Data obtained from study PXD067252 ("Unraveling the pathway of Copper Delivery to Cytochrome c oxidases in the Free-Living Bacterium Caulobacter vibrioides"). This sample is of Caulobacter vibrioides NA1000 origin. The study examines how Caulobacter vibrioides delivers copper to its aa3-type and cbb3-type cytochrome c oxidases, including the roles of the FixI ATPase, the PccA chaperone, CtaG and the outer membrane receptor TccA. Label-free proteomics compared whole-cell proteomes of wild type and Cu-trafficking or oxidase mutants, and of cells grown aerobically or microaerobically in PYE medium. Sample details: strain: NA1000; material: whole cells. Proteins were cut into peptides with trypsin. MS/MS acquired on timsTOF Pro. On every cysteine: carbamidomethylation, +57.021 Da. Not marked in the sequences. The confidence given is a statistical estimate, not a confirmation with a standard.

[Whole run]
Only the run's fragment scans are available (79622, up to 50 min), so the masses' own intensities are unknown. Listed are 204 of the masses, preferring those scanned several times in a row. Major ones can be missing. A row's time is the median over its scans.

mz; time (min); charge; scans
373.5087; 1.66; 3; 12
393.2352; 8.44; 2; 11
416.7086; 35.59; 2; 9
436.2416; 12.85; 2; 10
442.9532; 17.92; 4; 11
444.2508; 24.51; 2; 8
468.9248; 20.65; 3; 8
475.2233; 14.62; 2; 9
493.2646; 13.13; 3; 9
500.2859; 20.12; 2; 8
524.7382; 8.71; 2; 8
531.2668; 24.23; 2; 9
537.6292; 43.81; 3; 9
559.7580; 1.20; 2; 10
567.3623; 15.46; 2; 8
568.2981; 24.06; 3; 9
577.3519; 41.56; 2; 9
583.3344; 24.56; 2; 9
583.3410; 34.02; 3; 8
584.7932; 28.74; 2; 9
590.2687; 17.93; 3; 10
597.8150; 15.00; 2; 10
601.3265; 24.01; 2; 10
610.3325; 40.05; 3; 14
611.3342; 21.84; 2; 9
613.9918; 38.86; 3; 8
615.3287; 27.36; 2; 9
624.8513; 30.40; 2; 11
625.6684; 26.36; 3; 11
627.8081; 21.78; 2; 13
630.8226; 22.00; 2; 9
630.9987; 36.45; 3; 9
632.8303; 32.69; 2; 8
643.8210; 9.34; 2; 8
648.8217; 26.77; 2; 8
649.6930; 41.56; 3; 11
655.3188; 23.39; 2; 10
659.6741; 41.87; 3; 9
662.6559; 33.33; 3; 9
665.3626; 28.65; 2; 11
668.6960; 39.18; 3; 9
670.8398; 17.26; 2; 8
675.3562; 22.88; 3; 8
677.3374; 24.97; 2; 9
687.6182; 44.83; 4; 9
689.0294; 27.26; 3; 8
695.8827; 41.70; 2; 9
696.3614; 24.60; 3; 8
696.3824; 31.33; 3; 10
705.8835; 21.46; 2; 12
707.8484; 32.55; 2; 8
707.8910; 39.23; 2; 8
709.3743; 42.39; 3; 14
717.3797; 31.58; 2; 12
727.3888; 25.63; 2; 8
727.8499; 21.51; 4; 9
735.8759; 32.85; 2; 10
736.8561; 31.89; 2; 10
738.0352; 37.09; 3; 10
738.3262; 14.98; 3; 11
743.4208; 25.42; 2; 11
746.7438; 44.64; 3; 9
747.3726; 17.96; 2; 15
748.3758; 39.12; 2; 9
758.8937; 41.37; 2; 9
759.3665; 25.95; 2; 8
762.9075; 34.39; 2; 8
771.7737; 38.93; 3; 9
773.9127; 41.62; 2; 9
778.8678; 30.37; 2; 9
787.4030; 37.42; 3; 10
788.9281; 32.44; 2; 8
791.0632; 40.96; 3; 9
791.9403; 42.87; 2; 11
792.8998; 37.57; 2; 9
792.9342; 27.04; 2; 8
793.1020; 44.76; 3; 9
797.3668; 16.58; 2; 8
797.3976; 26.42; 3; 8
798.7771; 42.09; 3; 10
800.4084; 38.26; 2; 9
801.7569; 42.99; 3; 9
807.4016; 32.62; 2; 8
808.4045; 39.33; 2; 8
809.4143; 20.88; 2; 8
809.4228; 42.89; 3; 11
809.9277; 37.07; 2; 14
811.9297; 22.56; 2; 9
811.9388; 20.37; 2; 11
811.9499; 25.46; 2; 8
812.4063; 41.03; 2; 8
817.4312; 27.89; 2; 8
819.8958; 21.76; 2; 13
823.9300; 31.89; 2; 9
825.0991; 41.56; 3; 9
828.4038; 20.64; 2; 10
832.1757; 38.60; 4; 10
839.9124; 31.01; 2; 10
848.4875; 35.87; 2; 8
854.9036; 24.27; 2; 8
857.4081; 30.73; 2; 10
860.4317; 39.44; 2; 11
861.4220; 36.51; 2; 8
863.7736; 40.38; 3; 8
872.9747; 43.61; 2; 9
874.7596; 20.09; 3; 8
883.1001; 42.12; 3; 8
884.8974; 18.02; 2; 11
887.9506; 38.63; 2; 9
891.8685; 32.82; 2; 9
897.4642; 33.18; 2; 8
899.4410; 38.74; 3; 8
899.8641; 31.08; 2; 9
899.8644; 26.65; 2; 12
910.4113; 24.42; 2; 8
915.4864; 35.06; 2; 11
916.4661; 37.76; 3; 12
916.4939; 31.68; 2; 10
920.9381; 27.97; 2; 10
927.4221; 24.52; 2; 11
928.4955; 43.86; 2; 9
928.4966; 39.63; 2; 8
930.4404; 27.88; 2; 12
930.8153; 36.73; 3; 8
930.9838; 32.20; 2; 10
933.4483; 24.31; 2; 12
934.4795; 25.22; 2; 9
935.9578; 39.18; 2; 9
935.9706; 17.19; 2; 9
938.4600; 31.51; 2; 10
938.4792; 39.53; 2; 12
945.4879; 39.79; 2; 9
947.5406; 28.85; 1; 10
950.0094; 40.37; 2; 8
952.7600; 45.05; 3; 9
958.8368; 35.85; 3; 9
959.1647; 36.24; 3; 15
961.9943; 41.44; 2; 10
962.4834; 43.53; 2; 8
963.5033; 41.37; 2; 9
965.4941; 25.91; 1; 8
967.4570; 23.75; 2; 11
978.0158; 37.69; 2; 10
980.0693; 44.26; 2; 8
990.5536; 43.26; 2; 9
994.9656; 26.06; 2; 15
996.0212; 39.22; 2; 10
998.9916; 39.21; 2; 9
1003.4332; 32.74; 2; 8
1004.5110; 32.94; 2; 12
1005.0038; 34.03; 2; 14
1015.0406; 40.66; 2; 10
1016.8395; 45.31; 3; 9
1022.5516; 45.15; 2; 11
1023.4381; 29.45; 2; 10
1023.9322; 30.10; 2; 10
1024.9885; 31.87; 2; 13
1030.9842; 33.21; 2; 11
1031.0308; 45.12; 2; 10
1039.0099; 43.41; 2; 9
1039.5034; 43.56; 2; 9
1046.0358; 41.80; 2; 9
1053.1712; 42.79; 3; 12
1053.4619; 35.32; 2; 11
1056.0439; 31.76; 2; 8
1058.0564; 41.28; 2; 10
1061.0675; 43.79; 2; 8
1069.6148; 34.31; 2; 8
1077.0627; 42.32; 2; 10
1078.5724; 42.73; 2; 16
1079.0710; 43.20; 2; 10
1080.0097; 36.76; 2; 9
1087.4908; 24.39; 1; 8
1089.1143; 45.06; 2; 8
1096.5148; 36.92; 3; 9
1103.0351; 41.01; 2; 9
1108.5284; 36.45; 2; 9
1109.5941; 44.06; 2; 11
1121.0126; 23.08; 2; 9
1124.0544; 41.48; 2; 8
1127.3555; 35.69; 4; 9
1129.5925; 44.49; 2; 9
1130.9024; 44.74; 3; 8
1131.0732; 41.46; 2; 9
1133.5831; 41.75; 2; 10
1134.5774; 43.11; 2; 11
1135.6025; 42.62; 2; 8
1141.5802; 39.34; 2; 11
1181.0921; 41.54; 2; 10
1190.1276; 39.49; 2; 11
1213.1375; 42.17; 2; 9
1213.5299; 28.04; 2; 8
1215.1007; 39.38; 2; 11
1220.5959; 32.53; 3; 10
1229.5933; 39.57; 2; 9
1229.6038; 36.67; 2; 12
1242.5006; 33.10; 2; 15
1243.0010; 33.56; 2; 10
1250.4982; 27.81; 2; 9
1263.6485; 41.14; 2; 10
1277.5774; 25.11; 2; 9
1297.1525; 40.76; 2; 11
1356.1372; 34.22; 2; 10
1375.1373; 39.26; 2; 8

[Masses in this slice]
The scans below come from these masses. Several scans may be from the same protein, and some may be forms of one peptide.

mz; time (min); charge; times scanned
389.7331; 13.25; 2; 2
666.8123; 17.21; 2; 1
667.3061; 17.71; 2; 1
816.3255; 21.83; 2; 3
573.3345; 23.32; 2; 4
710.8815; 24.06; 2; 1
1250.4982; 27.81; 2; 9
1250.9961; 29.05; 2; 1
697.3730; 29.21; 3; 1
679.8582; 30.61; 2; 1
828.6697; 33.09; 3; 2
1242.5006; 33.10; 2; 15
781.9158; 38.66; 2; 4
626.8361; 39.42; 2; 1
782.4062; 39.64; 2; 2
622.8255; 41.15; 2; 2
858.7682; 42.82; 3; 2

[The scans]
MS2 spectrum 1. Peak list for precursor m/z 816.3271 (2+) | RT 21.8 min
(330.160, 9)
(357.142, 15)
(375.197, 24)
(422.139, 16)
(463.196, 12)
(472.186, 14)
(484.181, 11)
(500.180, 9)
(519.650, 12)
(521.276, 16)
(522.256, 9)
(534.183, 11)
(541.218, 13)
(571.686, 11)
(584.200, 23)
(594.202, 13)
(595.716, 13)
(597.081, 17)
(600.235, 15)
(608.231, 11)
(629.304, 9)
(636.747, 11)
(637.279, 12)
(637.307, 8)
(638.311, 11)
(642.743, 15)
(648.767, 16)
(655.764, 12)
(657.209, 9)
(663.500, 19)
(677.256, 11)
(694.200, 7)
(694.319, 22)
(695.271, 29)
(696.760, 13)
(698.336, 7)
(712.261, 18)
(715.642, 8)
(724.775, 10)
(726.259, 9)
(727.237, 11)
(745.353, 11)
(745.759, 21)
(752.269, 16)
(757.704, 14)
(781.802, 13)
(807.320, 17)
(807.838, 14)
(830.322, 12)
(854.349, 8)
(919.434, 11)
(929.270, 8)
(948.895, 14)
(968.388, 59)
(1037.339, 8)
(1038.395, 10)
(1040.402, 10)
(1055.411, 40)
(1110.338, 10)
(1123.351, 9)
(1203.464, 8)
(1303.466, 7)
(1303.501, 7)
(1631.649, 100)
Peak annotations: -
First choice: no reliable match

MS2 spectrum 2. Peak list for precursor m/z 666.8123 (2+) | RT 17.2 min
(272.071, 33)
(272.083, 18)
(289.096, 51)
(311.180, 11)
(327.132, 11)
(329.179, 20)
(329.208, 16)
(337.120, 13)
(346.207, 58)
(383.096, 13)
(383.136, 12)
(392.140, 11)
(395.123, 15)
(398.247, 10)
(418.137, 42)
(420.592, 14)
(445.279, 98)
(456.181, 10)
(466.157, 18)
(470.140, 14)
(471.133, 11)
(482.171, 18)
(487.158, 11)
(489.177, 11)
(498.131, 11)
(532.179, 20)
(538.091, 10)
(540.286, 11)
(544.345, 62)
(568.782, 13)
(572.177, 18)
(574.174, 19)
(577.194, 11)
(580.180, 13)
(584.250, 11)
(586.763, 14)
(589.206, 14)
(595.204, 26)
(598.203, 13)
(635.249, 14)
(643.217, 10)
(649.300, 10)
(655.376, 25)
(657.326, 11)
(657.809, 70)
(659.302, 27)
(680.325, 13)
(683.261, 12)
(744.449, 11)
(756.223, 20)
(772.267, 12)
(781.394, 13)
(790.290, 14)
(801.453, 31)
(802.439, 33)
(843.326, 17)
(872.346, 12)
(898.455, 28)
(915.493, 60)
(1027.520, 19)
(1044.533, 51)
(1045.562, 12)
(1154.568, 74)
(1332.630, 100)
Peak annotations: y3 +QAK = 346.207 | y4 +V = 445.279 | y5 +V = 544.345 | y8 +GAE = 801.453 | y9 +N = 915.493 | y10 +E = 1044.533 | b2 +CQ = 289.096 | b3 +E = 418.137 | b4 +N = 532.179 | b5 +G = 589.206 | y3-NH3 = 329.179 | y6-H2O = 655.376 | y9-NH3 = 898.455 | y10-NH3 = 1027.520 | y11-H2O = 1154.568 | b2-NH3 = 272.071 | b5-NH3 = 572.177 | b6-NH3 = 643.217 | b7-NH3 = 772.267 | prec-H2O++ = 657.809 | prec = 1332.630
First choice: CQENGAEVVQAK [99%]

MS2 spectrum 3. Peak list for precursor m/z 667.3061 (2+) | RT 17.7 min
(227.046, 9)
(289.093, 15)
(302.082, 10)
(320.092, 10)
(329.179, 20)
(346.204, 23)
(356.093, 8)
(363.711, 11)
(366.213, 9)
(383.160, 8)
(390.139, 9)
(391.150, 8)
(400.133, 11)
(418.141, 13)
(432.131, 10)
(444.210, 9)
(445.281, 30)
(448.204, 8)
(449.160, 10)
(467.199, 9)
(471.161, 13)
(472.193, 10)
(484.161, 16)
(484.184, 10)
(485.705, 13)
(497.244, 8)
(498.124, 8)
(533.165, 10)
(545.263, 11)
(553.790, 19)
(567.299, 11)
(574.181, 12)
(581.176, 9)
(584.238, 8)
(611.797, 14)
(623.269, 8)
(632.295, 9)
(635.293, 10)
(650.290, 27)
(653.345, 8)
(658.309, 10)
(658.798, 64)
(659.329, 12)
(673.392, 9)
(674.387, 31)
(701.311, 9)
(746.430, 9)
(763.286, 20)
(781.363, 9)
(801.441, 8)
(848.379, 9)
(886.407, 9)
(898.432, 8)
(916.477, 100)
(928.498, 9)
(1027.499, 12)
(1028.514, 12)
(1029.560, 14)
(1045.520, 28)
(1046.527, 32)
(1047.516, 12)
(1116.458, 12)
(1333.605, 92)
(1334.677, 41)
Relative to scan 2, this peptide measures about 0.99 Da heavier. Shared peaks include scan 2's b2, b3, y3, y4 and y8. Moved by the same mass: that scan's b4 to 533.165, y9 to 916.477, y10 to 1045.520.
Peak annotations: y3 +QAK = 346.204 | y4 +V = 445.281 | y6 +EV = 673.392 | y8 +GA = 801.441 | y9 +N[Deamidated] = 916.477 | y10 +E = 1045.520 | b2 +CQ = 289.093 | b3 +E = 418.141 | b4 +N[Deamidated] = 533.165 | b10 = 1116.458 | y3-NH3 = 329.179 | y7-H2O++ = 363.711 | y10-H2O = 1027.499 | b3-H2O = 400.133 | a3 = 390.139 | prec-H2O++ = 658.309 | prec-NH3++ = 658.798 | prec = 1333.605 | y10 isotope = 1046.527
First choice: CQEN[Deamidated]GAEVVQAK [99%]

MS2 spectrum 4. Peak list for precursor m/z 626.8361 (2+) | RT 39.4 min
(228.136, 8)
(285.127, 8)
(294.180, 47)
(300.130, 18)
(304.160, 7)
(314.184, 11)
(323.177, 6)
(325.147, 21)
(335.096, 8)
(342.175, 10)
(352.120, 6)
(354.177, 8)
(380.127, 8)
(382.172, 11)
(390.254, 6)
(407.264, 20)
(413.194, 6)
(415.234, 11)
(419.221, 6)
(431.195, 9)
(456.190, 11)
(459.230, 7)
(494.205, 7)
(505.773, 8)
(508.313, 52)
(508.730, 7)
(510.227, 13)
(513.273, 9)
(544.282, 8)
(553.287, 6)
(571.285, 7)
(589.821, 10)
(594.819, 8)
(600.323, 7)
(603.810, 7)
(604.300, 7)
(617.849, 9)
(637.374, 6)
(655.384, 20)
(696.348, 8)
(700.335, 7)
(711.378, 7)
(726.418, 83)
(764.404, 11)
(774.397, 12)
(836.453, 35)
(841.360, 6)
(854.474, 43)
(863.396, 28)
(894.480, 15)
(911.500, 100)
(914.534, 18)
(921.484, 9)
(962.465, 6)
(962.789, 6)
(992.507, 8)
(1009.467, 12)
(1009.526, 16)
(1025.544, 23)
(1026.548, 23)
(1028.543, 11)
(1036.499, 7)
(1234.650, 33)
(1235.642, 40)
Peak annotations: y2 +FK = 294.180 | y3 +I = 407.264 | y4 +T = 508.313 | y5 +F = 655.384 | y6 +A = 726.418 | y7 +Q = 854.474 | y8 +G = 911.500 | y9 +N = 1025.544 | y9++ = 513.273 | b3 +GGL = 228.136 | b4 +N = 342.175 | y5-H2O = 637.374 | y7-H2O = 836.453 | y7-NH3++ = 419.221 | y8-NH3 = 894.480 | y11-NH3++ = 589.821 | b4-NH3 = 325.147 | b5-NH3 = 382.172 | b6-NH3 = 510.227 | a4 = 314.184 | int(NGQ) = 300.130 | y9 isotope = 1026.548
First choice: GGLNGQAFTIFK [99%]

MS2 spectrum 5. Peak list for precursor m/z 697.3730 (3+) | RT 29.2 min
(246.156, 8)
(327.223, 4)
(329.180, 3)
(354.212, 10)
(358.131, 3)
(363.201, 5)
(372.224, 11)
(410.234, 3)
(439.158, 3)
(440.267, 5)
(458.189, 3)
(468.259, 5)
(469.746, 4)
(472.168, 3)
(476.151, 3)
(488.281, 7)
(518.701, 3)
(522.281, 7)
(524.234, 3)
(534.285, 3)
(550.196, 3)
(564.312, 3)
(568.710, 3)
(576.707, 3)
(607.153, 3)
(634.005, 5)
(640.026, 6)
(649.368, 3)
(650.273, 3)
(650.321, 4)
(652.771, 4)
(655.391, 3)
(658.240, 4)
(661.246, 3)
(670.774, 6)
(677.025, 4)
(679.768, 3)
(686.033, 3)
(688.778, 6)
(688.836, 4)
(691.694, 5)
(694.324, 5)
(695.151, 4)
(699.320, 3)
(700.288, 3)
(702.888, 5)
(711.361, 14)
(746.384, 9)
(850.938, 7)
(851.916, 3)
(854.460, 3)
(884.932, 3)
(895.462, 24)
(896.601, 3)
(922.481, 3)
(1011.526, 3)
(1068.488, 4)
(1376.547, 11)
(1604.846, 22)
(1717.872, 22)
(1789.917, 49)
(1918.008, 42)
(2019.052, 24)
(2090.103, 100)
Peak annotations: y2 +AR = 246.156 | y4 +IE = 488.281 | y9++ = 522.281 | y13++ = 746.384 | y14 +L = 1604.846 | y16 +AN = 1789.917 | y16++ = 895.462 | y17 +K = 1918.008 | y18 +T = 2019.052 | b4 = 372.224 | y15-H2O++ = 850.938 | b4-H2O = 354.212 | b5-H2O = 468.259 | prec-NH3+++ = 691.694 | prec = 2090.103
First choice: ATKANLATFEAQRAEIEAR [99%]

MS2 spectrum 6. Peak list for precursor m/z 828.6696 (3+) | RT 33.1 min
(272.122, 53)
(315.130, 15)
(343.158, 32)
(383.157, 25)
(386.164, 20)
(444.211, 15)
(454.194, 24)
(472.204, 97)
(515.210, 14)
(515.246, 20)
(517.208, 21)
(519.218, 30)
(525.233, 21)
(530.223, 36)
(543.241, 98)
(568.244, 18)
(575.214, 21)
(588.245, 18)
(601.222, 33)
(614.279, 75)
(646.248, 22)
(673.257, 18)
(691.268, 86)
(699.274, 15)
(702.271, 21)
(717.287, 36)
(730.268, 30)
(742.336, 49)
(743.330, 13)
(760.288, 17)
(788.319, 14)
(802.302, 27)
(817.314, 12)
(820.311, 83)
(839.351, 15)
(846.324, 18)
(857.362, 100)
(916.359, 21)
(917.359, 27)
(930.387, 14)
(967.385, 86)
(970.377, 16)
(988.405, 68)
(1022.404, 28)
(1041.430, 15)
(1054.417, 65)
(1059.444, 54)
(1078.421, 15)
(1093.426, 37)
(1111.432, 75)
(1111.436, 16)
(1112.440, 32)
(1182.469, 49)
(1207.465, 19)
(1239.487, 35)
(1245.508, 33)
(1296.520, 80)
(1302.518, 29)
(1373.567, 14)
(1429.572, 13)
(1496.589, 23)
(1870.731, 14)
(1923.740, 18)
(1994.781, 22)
Peak annotations: y4 = 519.218 | y6 +GD = 691.268 | y7 +E = 820.311 | y8 +F = 967.385 | y9 +S = 1054.417 | y10 +G = 1111.432 | y11 +A = 1182.469 | y12 +G = 1239.487 | y13 +G = 1296.520 | y15 +AE = 1496.589 | y18 +QDM = 1870.731 | b3 +AAE = 272.122 | b4 +A = 343.158 | b5 +E = 472.204 | b6 +A = 543.241 | b7 +A = 614.279 | b8 +Q = 742.336 | b9 +D = 857.362 | b10 +M = 988.405 | b11 +A = 1059.444 | b13 +EG = 1245.508 | b14 +G = 1302.518 | b15 +A = 1373.567 | y6-H2O = 673.257 | y7-H2O = 802.302 | y10-H2O = 1093.426 | y19-H2O = 1923.740 | y20-H2O = 1994.781 | b5-H2O = 454.194 | b6-H2O = 525.233 | b9-H2O = 839.351 | b11-H2O = 1041.430 | a5 = 444.211 | a6 = 515.246 | int(AQD) = 315.130 | int(AAQD) = 386.164 | y10 isotope = 1112.440
First choice: AAEAEAAQDMAEGGAGSFEGDHYEA [99%]

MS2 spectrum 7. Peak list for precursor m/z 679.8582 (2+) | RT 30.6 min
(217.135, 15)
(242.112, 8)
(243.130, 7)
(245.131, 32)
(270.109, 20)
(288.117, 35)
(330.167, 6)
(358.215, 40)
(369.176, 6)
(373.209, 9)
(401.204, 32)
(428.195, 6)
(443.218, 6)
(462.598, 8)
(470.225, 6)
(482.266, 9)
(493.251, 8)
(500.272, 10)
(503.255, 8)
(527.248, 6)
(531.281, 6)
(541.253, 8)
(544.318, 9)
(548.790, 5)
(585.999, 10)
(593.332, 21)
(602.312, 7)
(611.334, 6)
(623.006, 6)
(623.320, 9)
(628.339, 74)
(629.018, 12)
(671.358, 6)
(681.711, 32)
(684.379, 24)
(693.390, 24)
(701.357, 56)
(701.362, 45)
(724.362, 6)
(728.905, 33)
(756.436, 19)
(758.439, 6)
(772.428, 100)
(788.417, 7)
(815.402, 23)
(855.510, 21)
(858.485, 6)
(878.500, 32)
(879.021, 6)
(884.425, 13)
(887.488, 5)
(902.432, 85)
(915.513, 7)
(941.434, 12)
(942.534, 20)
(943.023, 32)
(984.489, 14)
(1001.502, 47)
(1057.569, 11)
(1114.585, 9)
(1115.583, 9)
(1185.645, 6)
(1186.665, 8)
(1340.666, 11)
Peak annotations: y4 = 503.255 | y6 +PT = 701.357 | y7 +N = 815.402 | y8 +S = 902.432 | y9 +V = 1001.502 | y10 +I = 1114.585 | b2 +ML = 245.131 | b3 +I = 358.215 | b5 +VS = 544.318 | y8-H2O = 884.425 | y10-H2O++ = 548.790 | a2 = 217.135 | int(PTAEQ) = 527.248 | y10 isotope = 1115.583
First choice: MLIVSNPTAEQR [99%]

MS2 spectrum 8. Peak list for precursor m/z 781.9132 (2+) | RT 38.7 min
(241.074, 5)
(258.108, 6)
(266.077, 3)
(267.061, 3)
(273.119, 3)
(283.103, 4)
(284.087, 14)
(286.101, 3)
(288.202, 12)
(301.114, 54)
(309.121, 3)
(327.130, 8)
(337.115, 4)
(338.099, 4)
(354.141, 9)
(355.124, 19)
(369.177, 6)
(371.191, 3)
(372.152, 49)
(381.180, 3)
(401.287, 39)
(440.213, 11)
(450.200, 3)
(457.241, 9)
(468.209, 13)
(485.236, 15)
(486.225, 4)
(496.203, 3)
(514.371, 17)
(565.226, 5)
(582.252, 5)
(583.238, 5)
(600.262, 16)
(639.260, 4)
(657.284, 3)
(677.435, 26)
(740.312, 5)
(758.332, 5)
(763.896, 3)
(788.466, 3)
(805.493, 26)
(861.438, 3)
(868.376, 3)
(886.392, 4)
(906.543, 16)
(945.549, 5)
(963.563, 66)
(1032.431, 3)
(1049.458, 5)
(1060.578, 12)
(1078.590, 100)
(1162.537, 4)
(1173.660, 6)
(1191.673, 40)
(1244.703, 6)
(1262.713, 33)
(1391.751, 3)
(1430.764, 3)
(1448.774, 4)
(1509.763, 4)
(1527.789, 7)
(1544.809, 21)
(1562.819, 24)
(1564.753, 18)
Peak annotations: y2 +IR = 288.202 | y3 +L = 401.287 | y4 +I = 514.371 | y5 +Y = 677.435 | y6 +Q = 805.493 | y7 +T = 906.543 | y8 +G = 963.563 | y9 +D = 1078.590 | y10 +L = 1191.673 | y11 +A = 1262.713 | y12 +E = 1391.751 | y13 +G = 1448.774 | b3 +NGE = 301.114 | b4 +A = 372.152 | b5 +L = 485.236 | b6 +D = 600.262 | b7 +G = 657.284 | b8 +T = 758.332 | b9 +Q = 886.392 | b10 +Y = 1049.458 | b11 +I = 1162.537 | y6-NH3 = 788.466 | y8-H2O = 945.549 | y9-H2O = 1060.578 | y10-H2O = 1173.660 | y11-H2O = 1244.703 | y13-H2O = 1430.764 | b3-H2O = 283.103 | b3-NH3 = 284.087 | b4-H2O = 354.141 | b4-NH3 = 355.124 | b5-NH3 = 468.209 | b6-H2O = 582.252 | b6-NH3 = 583.238 | b9-H2O = 868.376 | b10-NH3 = 1032.431 | a3 = 273.119 | a5 = 457.241 | prec = 1562.819 | int(GEA) = 258.108 | int(GEAL) = 371.191 | int(GTQY) = 450.200
First choice: NGEALDGTQYILIR [99%]

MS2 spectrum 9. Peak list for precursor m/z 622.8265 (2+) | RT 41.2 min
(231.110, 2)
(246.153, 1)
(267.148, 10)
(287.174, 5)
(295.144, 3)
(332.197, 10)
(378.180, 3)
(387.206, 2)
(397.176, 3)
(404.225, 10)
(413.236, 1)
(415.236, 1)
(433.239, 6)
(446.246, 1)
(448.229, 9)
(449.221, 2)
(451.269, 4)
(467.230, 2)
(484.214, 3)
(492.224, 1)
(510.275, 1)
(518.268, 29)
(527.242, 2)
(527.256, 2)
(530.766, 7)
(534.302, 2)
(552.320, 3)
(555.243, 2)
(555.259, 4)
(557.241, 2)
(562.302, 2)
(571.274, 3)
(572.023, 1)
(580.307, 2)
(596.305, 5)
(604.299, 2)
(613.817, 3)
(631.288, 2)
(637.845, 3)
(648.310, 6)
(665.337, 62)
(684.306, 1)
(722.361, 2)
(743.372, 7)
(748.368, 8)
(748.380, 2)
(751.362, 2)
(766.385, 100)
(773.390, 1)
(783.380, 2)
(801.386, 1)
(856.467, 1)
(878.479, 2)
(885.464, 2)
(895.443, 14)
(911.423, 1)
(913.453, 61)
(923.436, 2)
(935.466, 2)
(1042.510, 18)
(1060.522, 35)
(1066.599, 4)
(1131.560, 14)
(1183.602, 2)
Peak annotations: y2 +AR = 246.153 | y4 +GT = 404.225 | y5 +N = 518.268 | y6 +F = 665.337 | y7 +T = 766.385 | y8 +F = 913.453 | y9 +F = 1060.522 | y9++ = 530.766 | y10 +A = 1131.560 | b3 +LAF = 332.197 | b5 +FT = 580.307 | y6-NH3 = 648.310 | y7-H2O = 748.368 | y8-H2O = 895.443 | y8-H2O++ = 448.229 | y9-H2O = 1042.510 | b5-H2O = 562.302 | a5 = 552.320 | prec-H2O++ = 613.817 | int(FF-CO) = 267.148 | int(FF) = 295.144 | int(AFFT) = 467.230
First choice: LAFFTFNGTAR [99%]
Likely interfering peptide: VFSASTHAPLLFFTSGGK (3+), giving y6 = 596.305 | y7 = 743.372 | b8 = 801.386 | y10 = 1066.599

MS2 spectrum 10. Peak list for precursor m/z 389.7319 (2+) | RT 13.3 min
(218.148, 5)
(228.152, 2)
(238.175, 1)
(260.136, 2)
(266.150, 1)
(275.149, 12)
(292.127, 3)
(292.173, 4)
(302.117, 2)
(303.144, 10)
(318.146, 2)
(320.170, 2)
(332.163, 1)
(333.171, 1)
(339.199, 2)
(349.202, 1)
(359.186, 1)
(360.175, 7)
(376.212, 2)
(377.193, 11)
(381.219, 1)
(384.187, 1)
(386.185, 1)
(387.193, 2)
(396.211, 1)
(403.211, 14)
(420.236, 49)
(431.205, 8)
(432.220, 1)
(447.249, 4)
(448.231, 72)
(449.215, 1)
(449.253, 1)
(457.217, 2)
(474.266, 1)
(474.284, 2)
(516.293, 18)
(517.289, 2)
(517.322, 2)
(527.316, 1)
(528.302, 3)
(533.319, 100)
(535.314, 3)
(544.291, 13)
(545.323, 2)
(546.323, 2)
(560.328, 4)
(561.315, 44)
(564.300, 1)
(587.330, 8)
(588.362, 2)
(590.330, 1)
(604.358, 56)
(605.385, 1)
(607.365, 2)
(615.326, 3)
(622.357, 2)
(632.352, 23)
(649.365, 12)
Peak annotations: y2 +AK = 218.148 | y6 = 622.357 | b2 +RY = 320.170 | b3 +G = 377.193 | b4 +A = 448.231 | b5 +L = 561.315 | b6 +A = 632.352 | b2-NH3 = 303.144 | b3-H2O = 359.186 | b4-NH3 = 431.205 | b5-NH3 = 544.291 | b6-NH3 = 615.326 | a3 = 349.202 | a4 = 420.236 | a5 = 533.319 | a6 = 604.358 | prec-NH3++ = 381.219 | int(YGA) = 292.127
First choice: RYGALAK [99%]

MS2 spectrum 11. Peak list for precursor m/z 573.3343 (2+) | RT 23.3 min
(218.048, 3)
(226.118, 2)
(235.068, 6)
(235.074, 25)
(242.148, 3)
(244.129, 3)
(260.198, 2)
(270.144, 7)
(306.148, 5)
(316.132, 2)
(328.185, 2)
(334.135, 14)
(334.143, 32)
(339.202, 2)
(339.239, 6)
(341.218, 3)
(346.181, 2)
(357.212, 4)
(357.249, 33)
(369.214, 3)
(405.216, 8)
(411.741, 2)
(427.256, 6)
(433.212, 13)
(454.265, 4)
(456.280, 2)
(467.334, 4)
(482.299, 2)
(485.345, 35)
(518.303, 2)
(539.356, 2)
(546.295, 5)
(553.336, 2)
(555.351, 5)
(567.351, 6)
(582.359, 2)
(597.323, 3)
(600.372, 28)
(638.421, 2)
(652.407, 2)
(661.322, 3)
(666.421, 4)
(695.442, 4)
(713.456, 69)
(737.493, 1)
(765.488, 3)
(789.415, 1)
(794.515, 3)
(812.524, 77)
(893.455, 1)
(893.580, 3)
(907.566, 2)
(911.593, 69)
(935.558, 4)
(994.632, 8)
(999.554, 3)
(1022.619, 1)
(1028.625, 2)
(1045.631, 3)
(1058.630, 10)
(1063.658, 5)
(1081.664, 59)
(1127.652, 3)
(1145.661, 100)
Peak annotations: y2 +IK = 260.198 | y3 +P = 357.249 | y4 +K = 485.345 | y5 +D = 600.372 | y6 +L = 713.456 | y7 +V = 812.524 | y8 +V = 911.593 | y9 +M[Oxidation] = 1058.630 | b2 +SM[Oxidation] = 235.074 | b3 +V = 334.143 | b4 +V = 433.212 | b5 +L = 546.295 | b6 +D = 661.322 | b7 +K = 789.415 | b9 +PI = 999.554 | y3-H2O = 339.239 | y4-H2O = 467.334 | y5-H2O = 582.359 | y6-H2O = 695.442 | y7-H2O = 794.515 | y8-H2O = 893.580 | y9-CH4SO = 994.632 | b3-CH4SO = 270.144 | b3-H2O = 316.132 | b4-CH4SO = 369.214 | b5-CH4SO = 482.299 | b6-CH4SO = 597.323 | b9-CH4SO = 935.558 | a3 = 306.148 | a4 = 405.216 | a5 = 518.303 | prec = 1145.661 | int(DK) = 244.129 | int(VLD) = 328.185 | int(M[Oxidation]VV) = 346.181 | int(LDK) = 357.212 | int(VVLD) = 427.256 | int(LDKP) = 454.265 | int(VLDK) = 456.280
First choice: SM[Oxidation]VVLDKPIK [99%]

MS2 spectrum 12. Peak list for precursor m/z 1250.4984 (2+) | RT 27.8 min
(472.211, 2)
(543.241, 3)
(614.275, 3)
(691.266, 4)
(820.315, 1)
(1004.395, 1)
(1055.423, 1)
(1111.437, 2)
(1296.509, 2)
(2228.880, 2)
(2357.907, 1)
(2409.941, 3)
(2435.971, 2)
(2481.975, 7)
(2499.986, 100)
Against scan 6, the neutral mass is about 16.00 Da heavier. Shared peaks include that scan's b5, b6, b7, y6, y7, y10 and y13. Moved by the same mass: scan 6's b10 to 1004.395.
Peak annotations: y6 = 691.266 | y7 +E = 820.315 | y10 +GSF = 1111.437 | y13 +GGA = 1296.509 | y22 = 2228.880 | y23 +E = 2357.907 | b5 = 472.211 | b6 +A = 543.241 | b7 +A = 614.275 | b10 +QDM[Oxidation] = 1004.395 | prec = 2499.986
First choice: AAEAEAAQDM[Oxidation]AEGGAGSFEGDHYEA [90%]

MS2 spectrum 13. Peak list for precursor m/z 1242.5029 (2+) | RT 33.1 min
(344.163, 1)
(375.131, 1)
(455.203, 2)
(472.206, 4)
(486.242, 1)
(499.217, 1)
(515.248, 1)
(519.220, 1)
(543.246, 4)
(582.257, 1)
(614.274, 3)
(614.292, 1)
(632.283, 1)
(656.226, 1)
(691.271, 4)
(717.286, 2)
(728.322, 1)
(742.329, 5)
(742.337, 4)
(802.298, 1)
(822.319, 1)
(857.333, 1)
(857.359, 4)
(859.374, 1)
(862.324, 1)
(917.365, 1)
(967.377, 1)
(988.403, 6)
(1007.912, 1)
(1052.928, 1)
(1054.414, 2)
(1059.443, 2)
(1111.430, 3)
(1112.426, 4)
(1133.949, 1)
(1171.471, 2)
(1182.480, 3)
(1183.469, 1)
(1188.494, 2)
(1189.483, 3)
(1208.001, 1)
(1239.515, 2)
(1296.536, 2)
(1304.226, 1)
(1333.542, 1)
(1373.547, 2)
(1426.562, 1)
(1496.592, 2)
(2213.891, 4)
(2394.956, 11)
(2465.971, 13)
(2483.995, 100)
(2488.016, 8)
The same neutral mass as scan 6, in a different charge state and at about the same time. The peaks in common include that scan's y4, y6, y8, y9, y10, y11, y13 and y15.
Peak annotations: y4 = 519.220 | y6 +GD = 691.271 | y8 +FE = 967.377 | y9 +S = 1054.414 | y10 +G = 1111.430 | y11 +A = 1182.480 | y12 +G = 1239.515 | y13 +G = 1296.536 | y15 +AE = 1496.592 | y23++ = 1171.471 | b5 = 472.206 | b6 +A = 543.246 | b7 +A = 614.274 | b8 +Q = 742.337 | b9 +D = 857.359 | b10 +M = 988.403 | b11 +A = 1059.443 | b12 +E = 1188.494 | b15 +GGA = 1373.547 | b24 = 2394.956 | y7-H2O = 802.298 | b24-NH3++ = 1189.483 | a6 = 515.248 | prec = 2483.995 | int(QDM) = 375.131
First choice: AAEAEAAQDMAEGGAGSFEGDHYEA [99%]

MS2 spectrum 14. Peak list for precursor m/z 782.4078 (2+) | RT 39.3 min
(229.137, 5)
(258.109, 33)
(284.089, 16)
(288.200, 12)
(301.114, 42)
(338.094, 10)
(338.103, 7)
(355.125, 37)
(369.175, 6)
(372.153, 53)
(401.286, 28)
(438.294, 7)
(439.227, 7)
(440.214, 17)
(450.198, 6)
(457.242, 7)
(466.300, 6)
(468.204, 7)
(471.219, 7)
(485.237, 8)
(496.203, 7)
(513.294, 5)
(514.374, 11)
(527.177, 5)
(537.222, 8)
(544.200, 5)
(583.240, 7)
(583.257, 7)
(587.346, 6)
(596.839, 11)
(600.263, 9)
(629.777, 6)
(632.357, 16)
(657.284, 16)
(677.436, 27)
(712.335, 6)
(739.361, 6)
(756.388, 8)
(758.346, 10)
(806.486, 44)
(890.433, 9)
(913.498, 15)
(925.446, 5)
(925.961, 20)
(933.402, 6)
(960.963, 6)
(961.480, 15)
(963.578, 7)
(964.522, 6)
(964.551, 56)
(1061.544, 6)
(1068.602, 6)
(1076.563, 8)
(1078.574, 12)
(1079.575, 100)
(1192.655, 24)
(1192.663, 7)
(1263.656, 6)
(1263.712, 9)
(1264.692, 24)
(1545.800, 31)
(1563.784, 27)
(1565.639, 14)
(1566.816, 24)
Relative to scan 8, this peptide measures about 0.99 Da heavier. Shared peaks include that scan's b5, b6, b7, b8, y2, y3, y4 and y5. Moved by the same mass: that scan's y6 to 806.486, y8 to 964.551, y9 to 1079.575, y10 to 1192.655, y11 to 1263.712.
Peak annotations: y2 +IR = 288.200 | y3 +L = 401.286 | y4 +I = 514.374 | y5 +Y = 677.436 | y6 +Q[Deamidated] = 806.486 | y8 +GT = 964.551 | y9 +D = 1079.575 | y10 +L = 1192.655 | y10++ = 596.839 | y11 +A = 1263.712 | y11++ = 632.357 | b3 +NGE = 301.114 | b4 +A = 372.153 | b5 +L = 485.237 | b6 +D = 600.263 | b7 +G = 657.284 | b8 +T = 758.346 | y9-H2O = 1061.544 | b3-NH3 = 284.089 | b4-NH3 = 355.125 | b5-NH3 = 468.204 | b6-NH3 = 583.240 | a5 = 457.242 | int(GEA) = 258.109
First choice: NGEALDGTQ[Deamidated]YILIR [99%]

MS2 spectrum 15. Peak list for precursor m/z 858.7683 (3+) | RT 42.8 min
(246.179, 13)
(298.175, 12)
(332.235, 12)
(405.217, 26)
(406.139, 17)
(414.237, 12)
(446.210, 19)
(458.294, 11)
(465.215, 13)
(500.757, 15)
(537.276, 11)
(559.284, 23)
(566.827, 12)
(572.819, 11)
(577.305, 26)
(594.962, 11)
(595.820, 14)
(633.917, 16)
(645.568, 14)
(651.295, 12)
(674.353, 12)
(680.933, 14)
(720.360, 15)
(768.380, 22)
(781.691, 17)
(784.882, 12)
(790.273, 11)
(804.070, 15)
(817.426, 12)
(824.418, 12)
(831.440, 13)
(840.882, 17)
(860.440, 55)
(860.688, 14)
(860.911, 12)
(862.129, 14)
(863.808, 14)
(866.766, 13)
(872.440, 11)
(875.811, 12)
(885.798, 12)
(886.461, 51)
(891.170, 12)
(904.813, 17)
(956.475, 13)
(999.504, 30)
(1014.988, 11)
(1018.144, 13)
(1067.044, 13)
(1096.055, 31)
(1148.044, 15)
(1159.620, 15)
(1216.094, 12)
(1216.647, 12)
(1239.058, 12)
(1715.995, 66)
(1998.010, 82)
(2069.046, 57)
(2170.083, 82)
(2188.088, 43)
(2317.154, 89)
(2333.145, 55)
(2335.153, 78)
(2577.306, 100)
Peak annotations: y2 +VK = 246.179 | y8 = 999.504 | y17 = 1998.010 | y18 +A = 2069.046 | y19 +T = 2170.083 | y20 +Y = 2333.145 | b4 = 405.217 | b6 +TA = 577.305 | b7 +P = 674.353 | b6-H2O = 559.284
First choice: GAIYTAPTNHVLHEAHEVAMWVK [90%]

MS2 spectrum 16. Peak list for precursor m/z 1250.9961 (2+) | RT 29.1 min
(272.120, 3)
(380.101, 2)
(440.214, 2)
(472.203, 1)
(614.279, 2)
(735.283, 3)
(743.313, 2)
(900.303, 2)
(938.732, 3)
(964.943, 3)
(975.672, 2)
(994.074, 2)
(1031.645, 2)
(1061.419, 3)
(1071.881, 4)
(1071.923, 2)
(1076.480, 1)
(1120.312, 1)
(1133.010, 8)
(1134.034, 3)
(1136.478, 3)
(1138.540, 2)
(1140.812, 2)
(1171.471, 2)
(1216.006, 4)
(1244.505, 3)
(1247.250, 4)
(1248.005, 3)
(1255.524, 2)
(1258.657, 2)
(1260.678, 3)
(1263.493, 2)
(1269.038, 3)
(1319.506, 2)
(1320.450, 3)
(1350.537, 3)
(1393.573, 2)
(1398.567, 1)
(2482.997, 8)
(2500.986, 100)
Peak annotations: b3 +AAE = 272.120 | b5 +AE = 472.203 | b7 +AA = 614.279 | b8 +Q[Deamidated] = 743.313 | b14 = 1319.506
First choice: AAEAEAAQ[Deamidated]DM[Oxidation]AEGGAGSFEGDHYEA [30%]; else AAEAEAAQDM[Oxidation]AEGGAGSFEGDHYEA via the M+1 peak [30%]
The extra dalton could be deamidation or an isotope peak.

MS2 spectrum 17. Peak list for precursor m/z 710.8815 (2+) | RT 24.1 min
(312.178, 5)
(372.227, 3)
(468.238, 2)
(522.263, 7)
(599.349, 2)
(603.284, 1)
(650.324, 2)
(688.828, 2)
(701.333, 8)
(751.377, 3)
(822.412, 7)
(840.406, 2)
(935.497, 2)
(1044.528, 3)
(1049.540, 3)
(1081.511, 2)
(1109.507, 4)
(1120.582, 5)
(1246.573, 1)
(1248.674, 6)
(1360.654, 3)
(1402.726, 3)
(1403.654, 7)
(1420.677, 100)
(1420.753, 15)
Compared with scan 5, the neutral mass is about 669.35 Da lighter. Recurring here: scan 5's b4. Shifted by that mass: scan 5's y14 to 935.497 (y8 here), y16 to 1120.582 (y10 here), y17 to 1248.674 (y11 here).
Peak annotations: y5 = 650.324 | y6 +T = 751.377 | y7 +A = 822.412 | y8 +L = 935.497 | y9 +N = 1049.540 | y10 +A = 1120.582 | y11 +K = 1248.674 | b4 = 372.227 | b6 +NL = 599.349 | prec = 1420.753
First choice: ATKANLATFEAQR [99%]

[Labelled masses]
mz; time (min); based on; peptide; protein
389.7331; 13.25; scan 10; RYGALAK; nuoL
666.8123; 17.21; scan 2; CQENGAEVVQAK; pssZ
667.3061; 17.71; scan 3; CQEN[Deamidated]GAEVVQAK; pssZ
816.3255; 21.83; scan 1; no label; -
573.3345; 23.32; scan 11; SM[Oxidation]VVLDKPIK; rplI
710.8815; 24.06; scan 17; ATKANLATFEAQR; rplI
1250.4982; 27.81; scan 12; AAEAEAAQDM[Oxidation]AEGGAGSFEGDHYEA; rplI
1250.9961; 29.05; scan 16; AAEAEAAQ[Deamidated]DM[Oxidation]AEGGAGSFEGDHYEA (only a guess); rplI, if the peptide is right
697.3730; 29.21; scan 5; ATKANLATFEAQRAEIEAR; rplI
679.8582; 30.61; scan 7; MLIVSNPTAEQR; pssZ
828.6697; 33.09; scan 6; AAEAEAAQDMAEGGAGSFEGDHYEA; rplI
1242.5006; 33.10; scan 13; AAEAEAAQDMAEGGAGSFEGDHYEA; rplI
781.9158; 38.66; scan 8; NGEALDGTQYILIR; rplI
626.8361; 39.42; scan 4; GGLNGQAFTIFK; pssZ
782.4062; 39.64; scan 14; NGEALDGTQ[Deamidated]YILIR; rplI
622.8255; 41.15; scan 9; LAFFTFNGTAR; nuoL
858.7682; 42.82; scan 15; GAIYTAPTNHVLHEAHEVAMWVK; nuoL

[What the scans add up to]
- Scans 2, 3, 4 and 7: 3 peptides of Polyisoprenylphosphate hexose-1-phosphotransferase pssZ (pssZ, A0A0H3CAQ7). These scans cover residues 1-12, 68-79 and 85-96 of its 217 residues.
- Scans 5, 6, 8, 11, 12, 13, 14 and 17: 5 peptides of Large ribosomal subunit protein bL9 (rplI, B8GVN4). These scans cover residues 39-57, 68-81, 112-121 and 170-194 of its 194 residues. Scan 16 may belong here too.
- Scans 9, 10 and 15: 3 peptides of NADH-quinone oxidoreductase chain L (nuoL, A0A0H3C8S0). These scans cover residues 372-378, 450-460 and 539-561 of its 686 residues.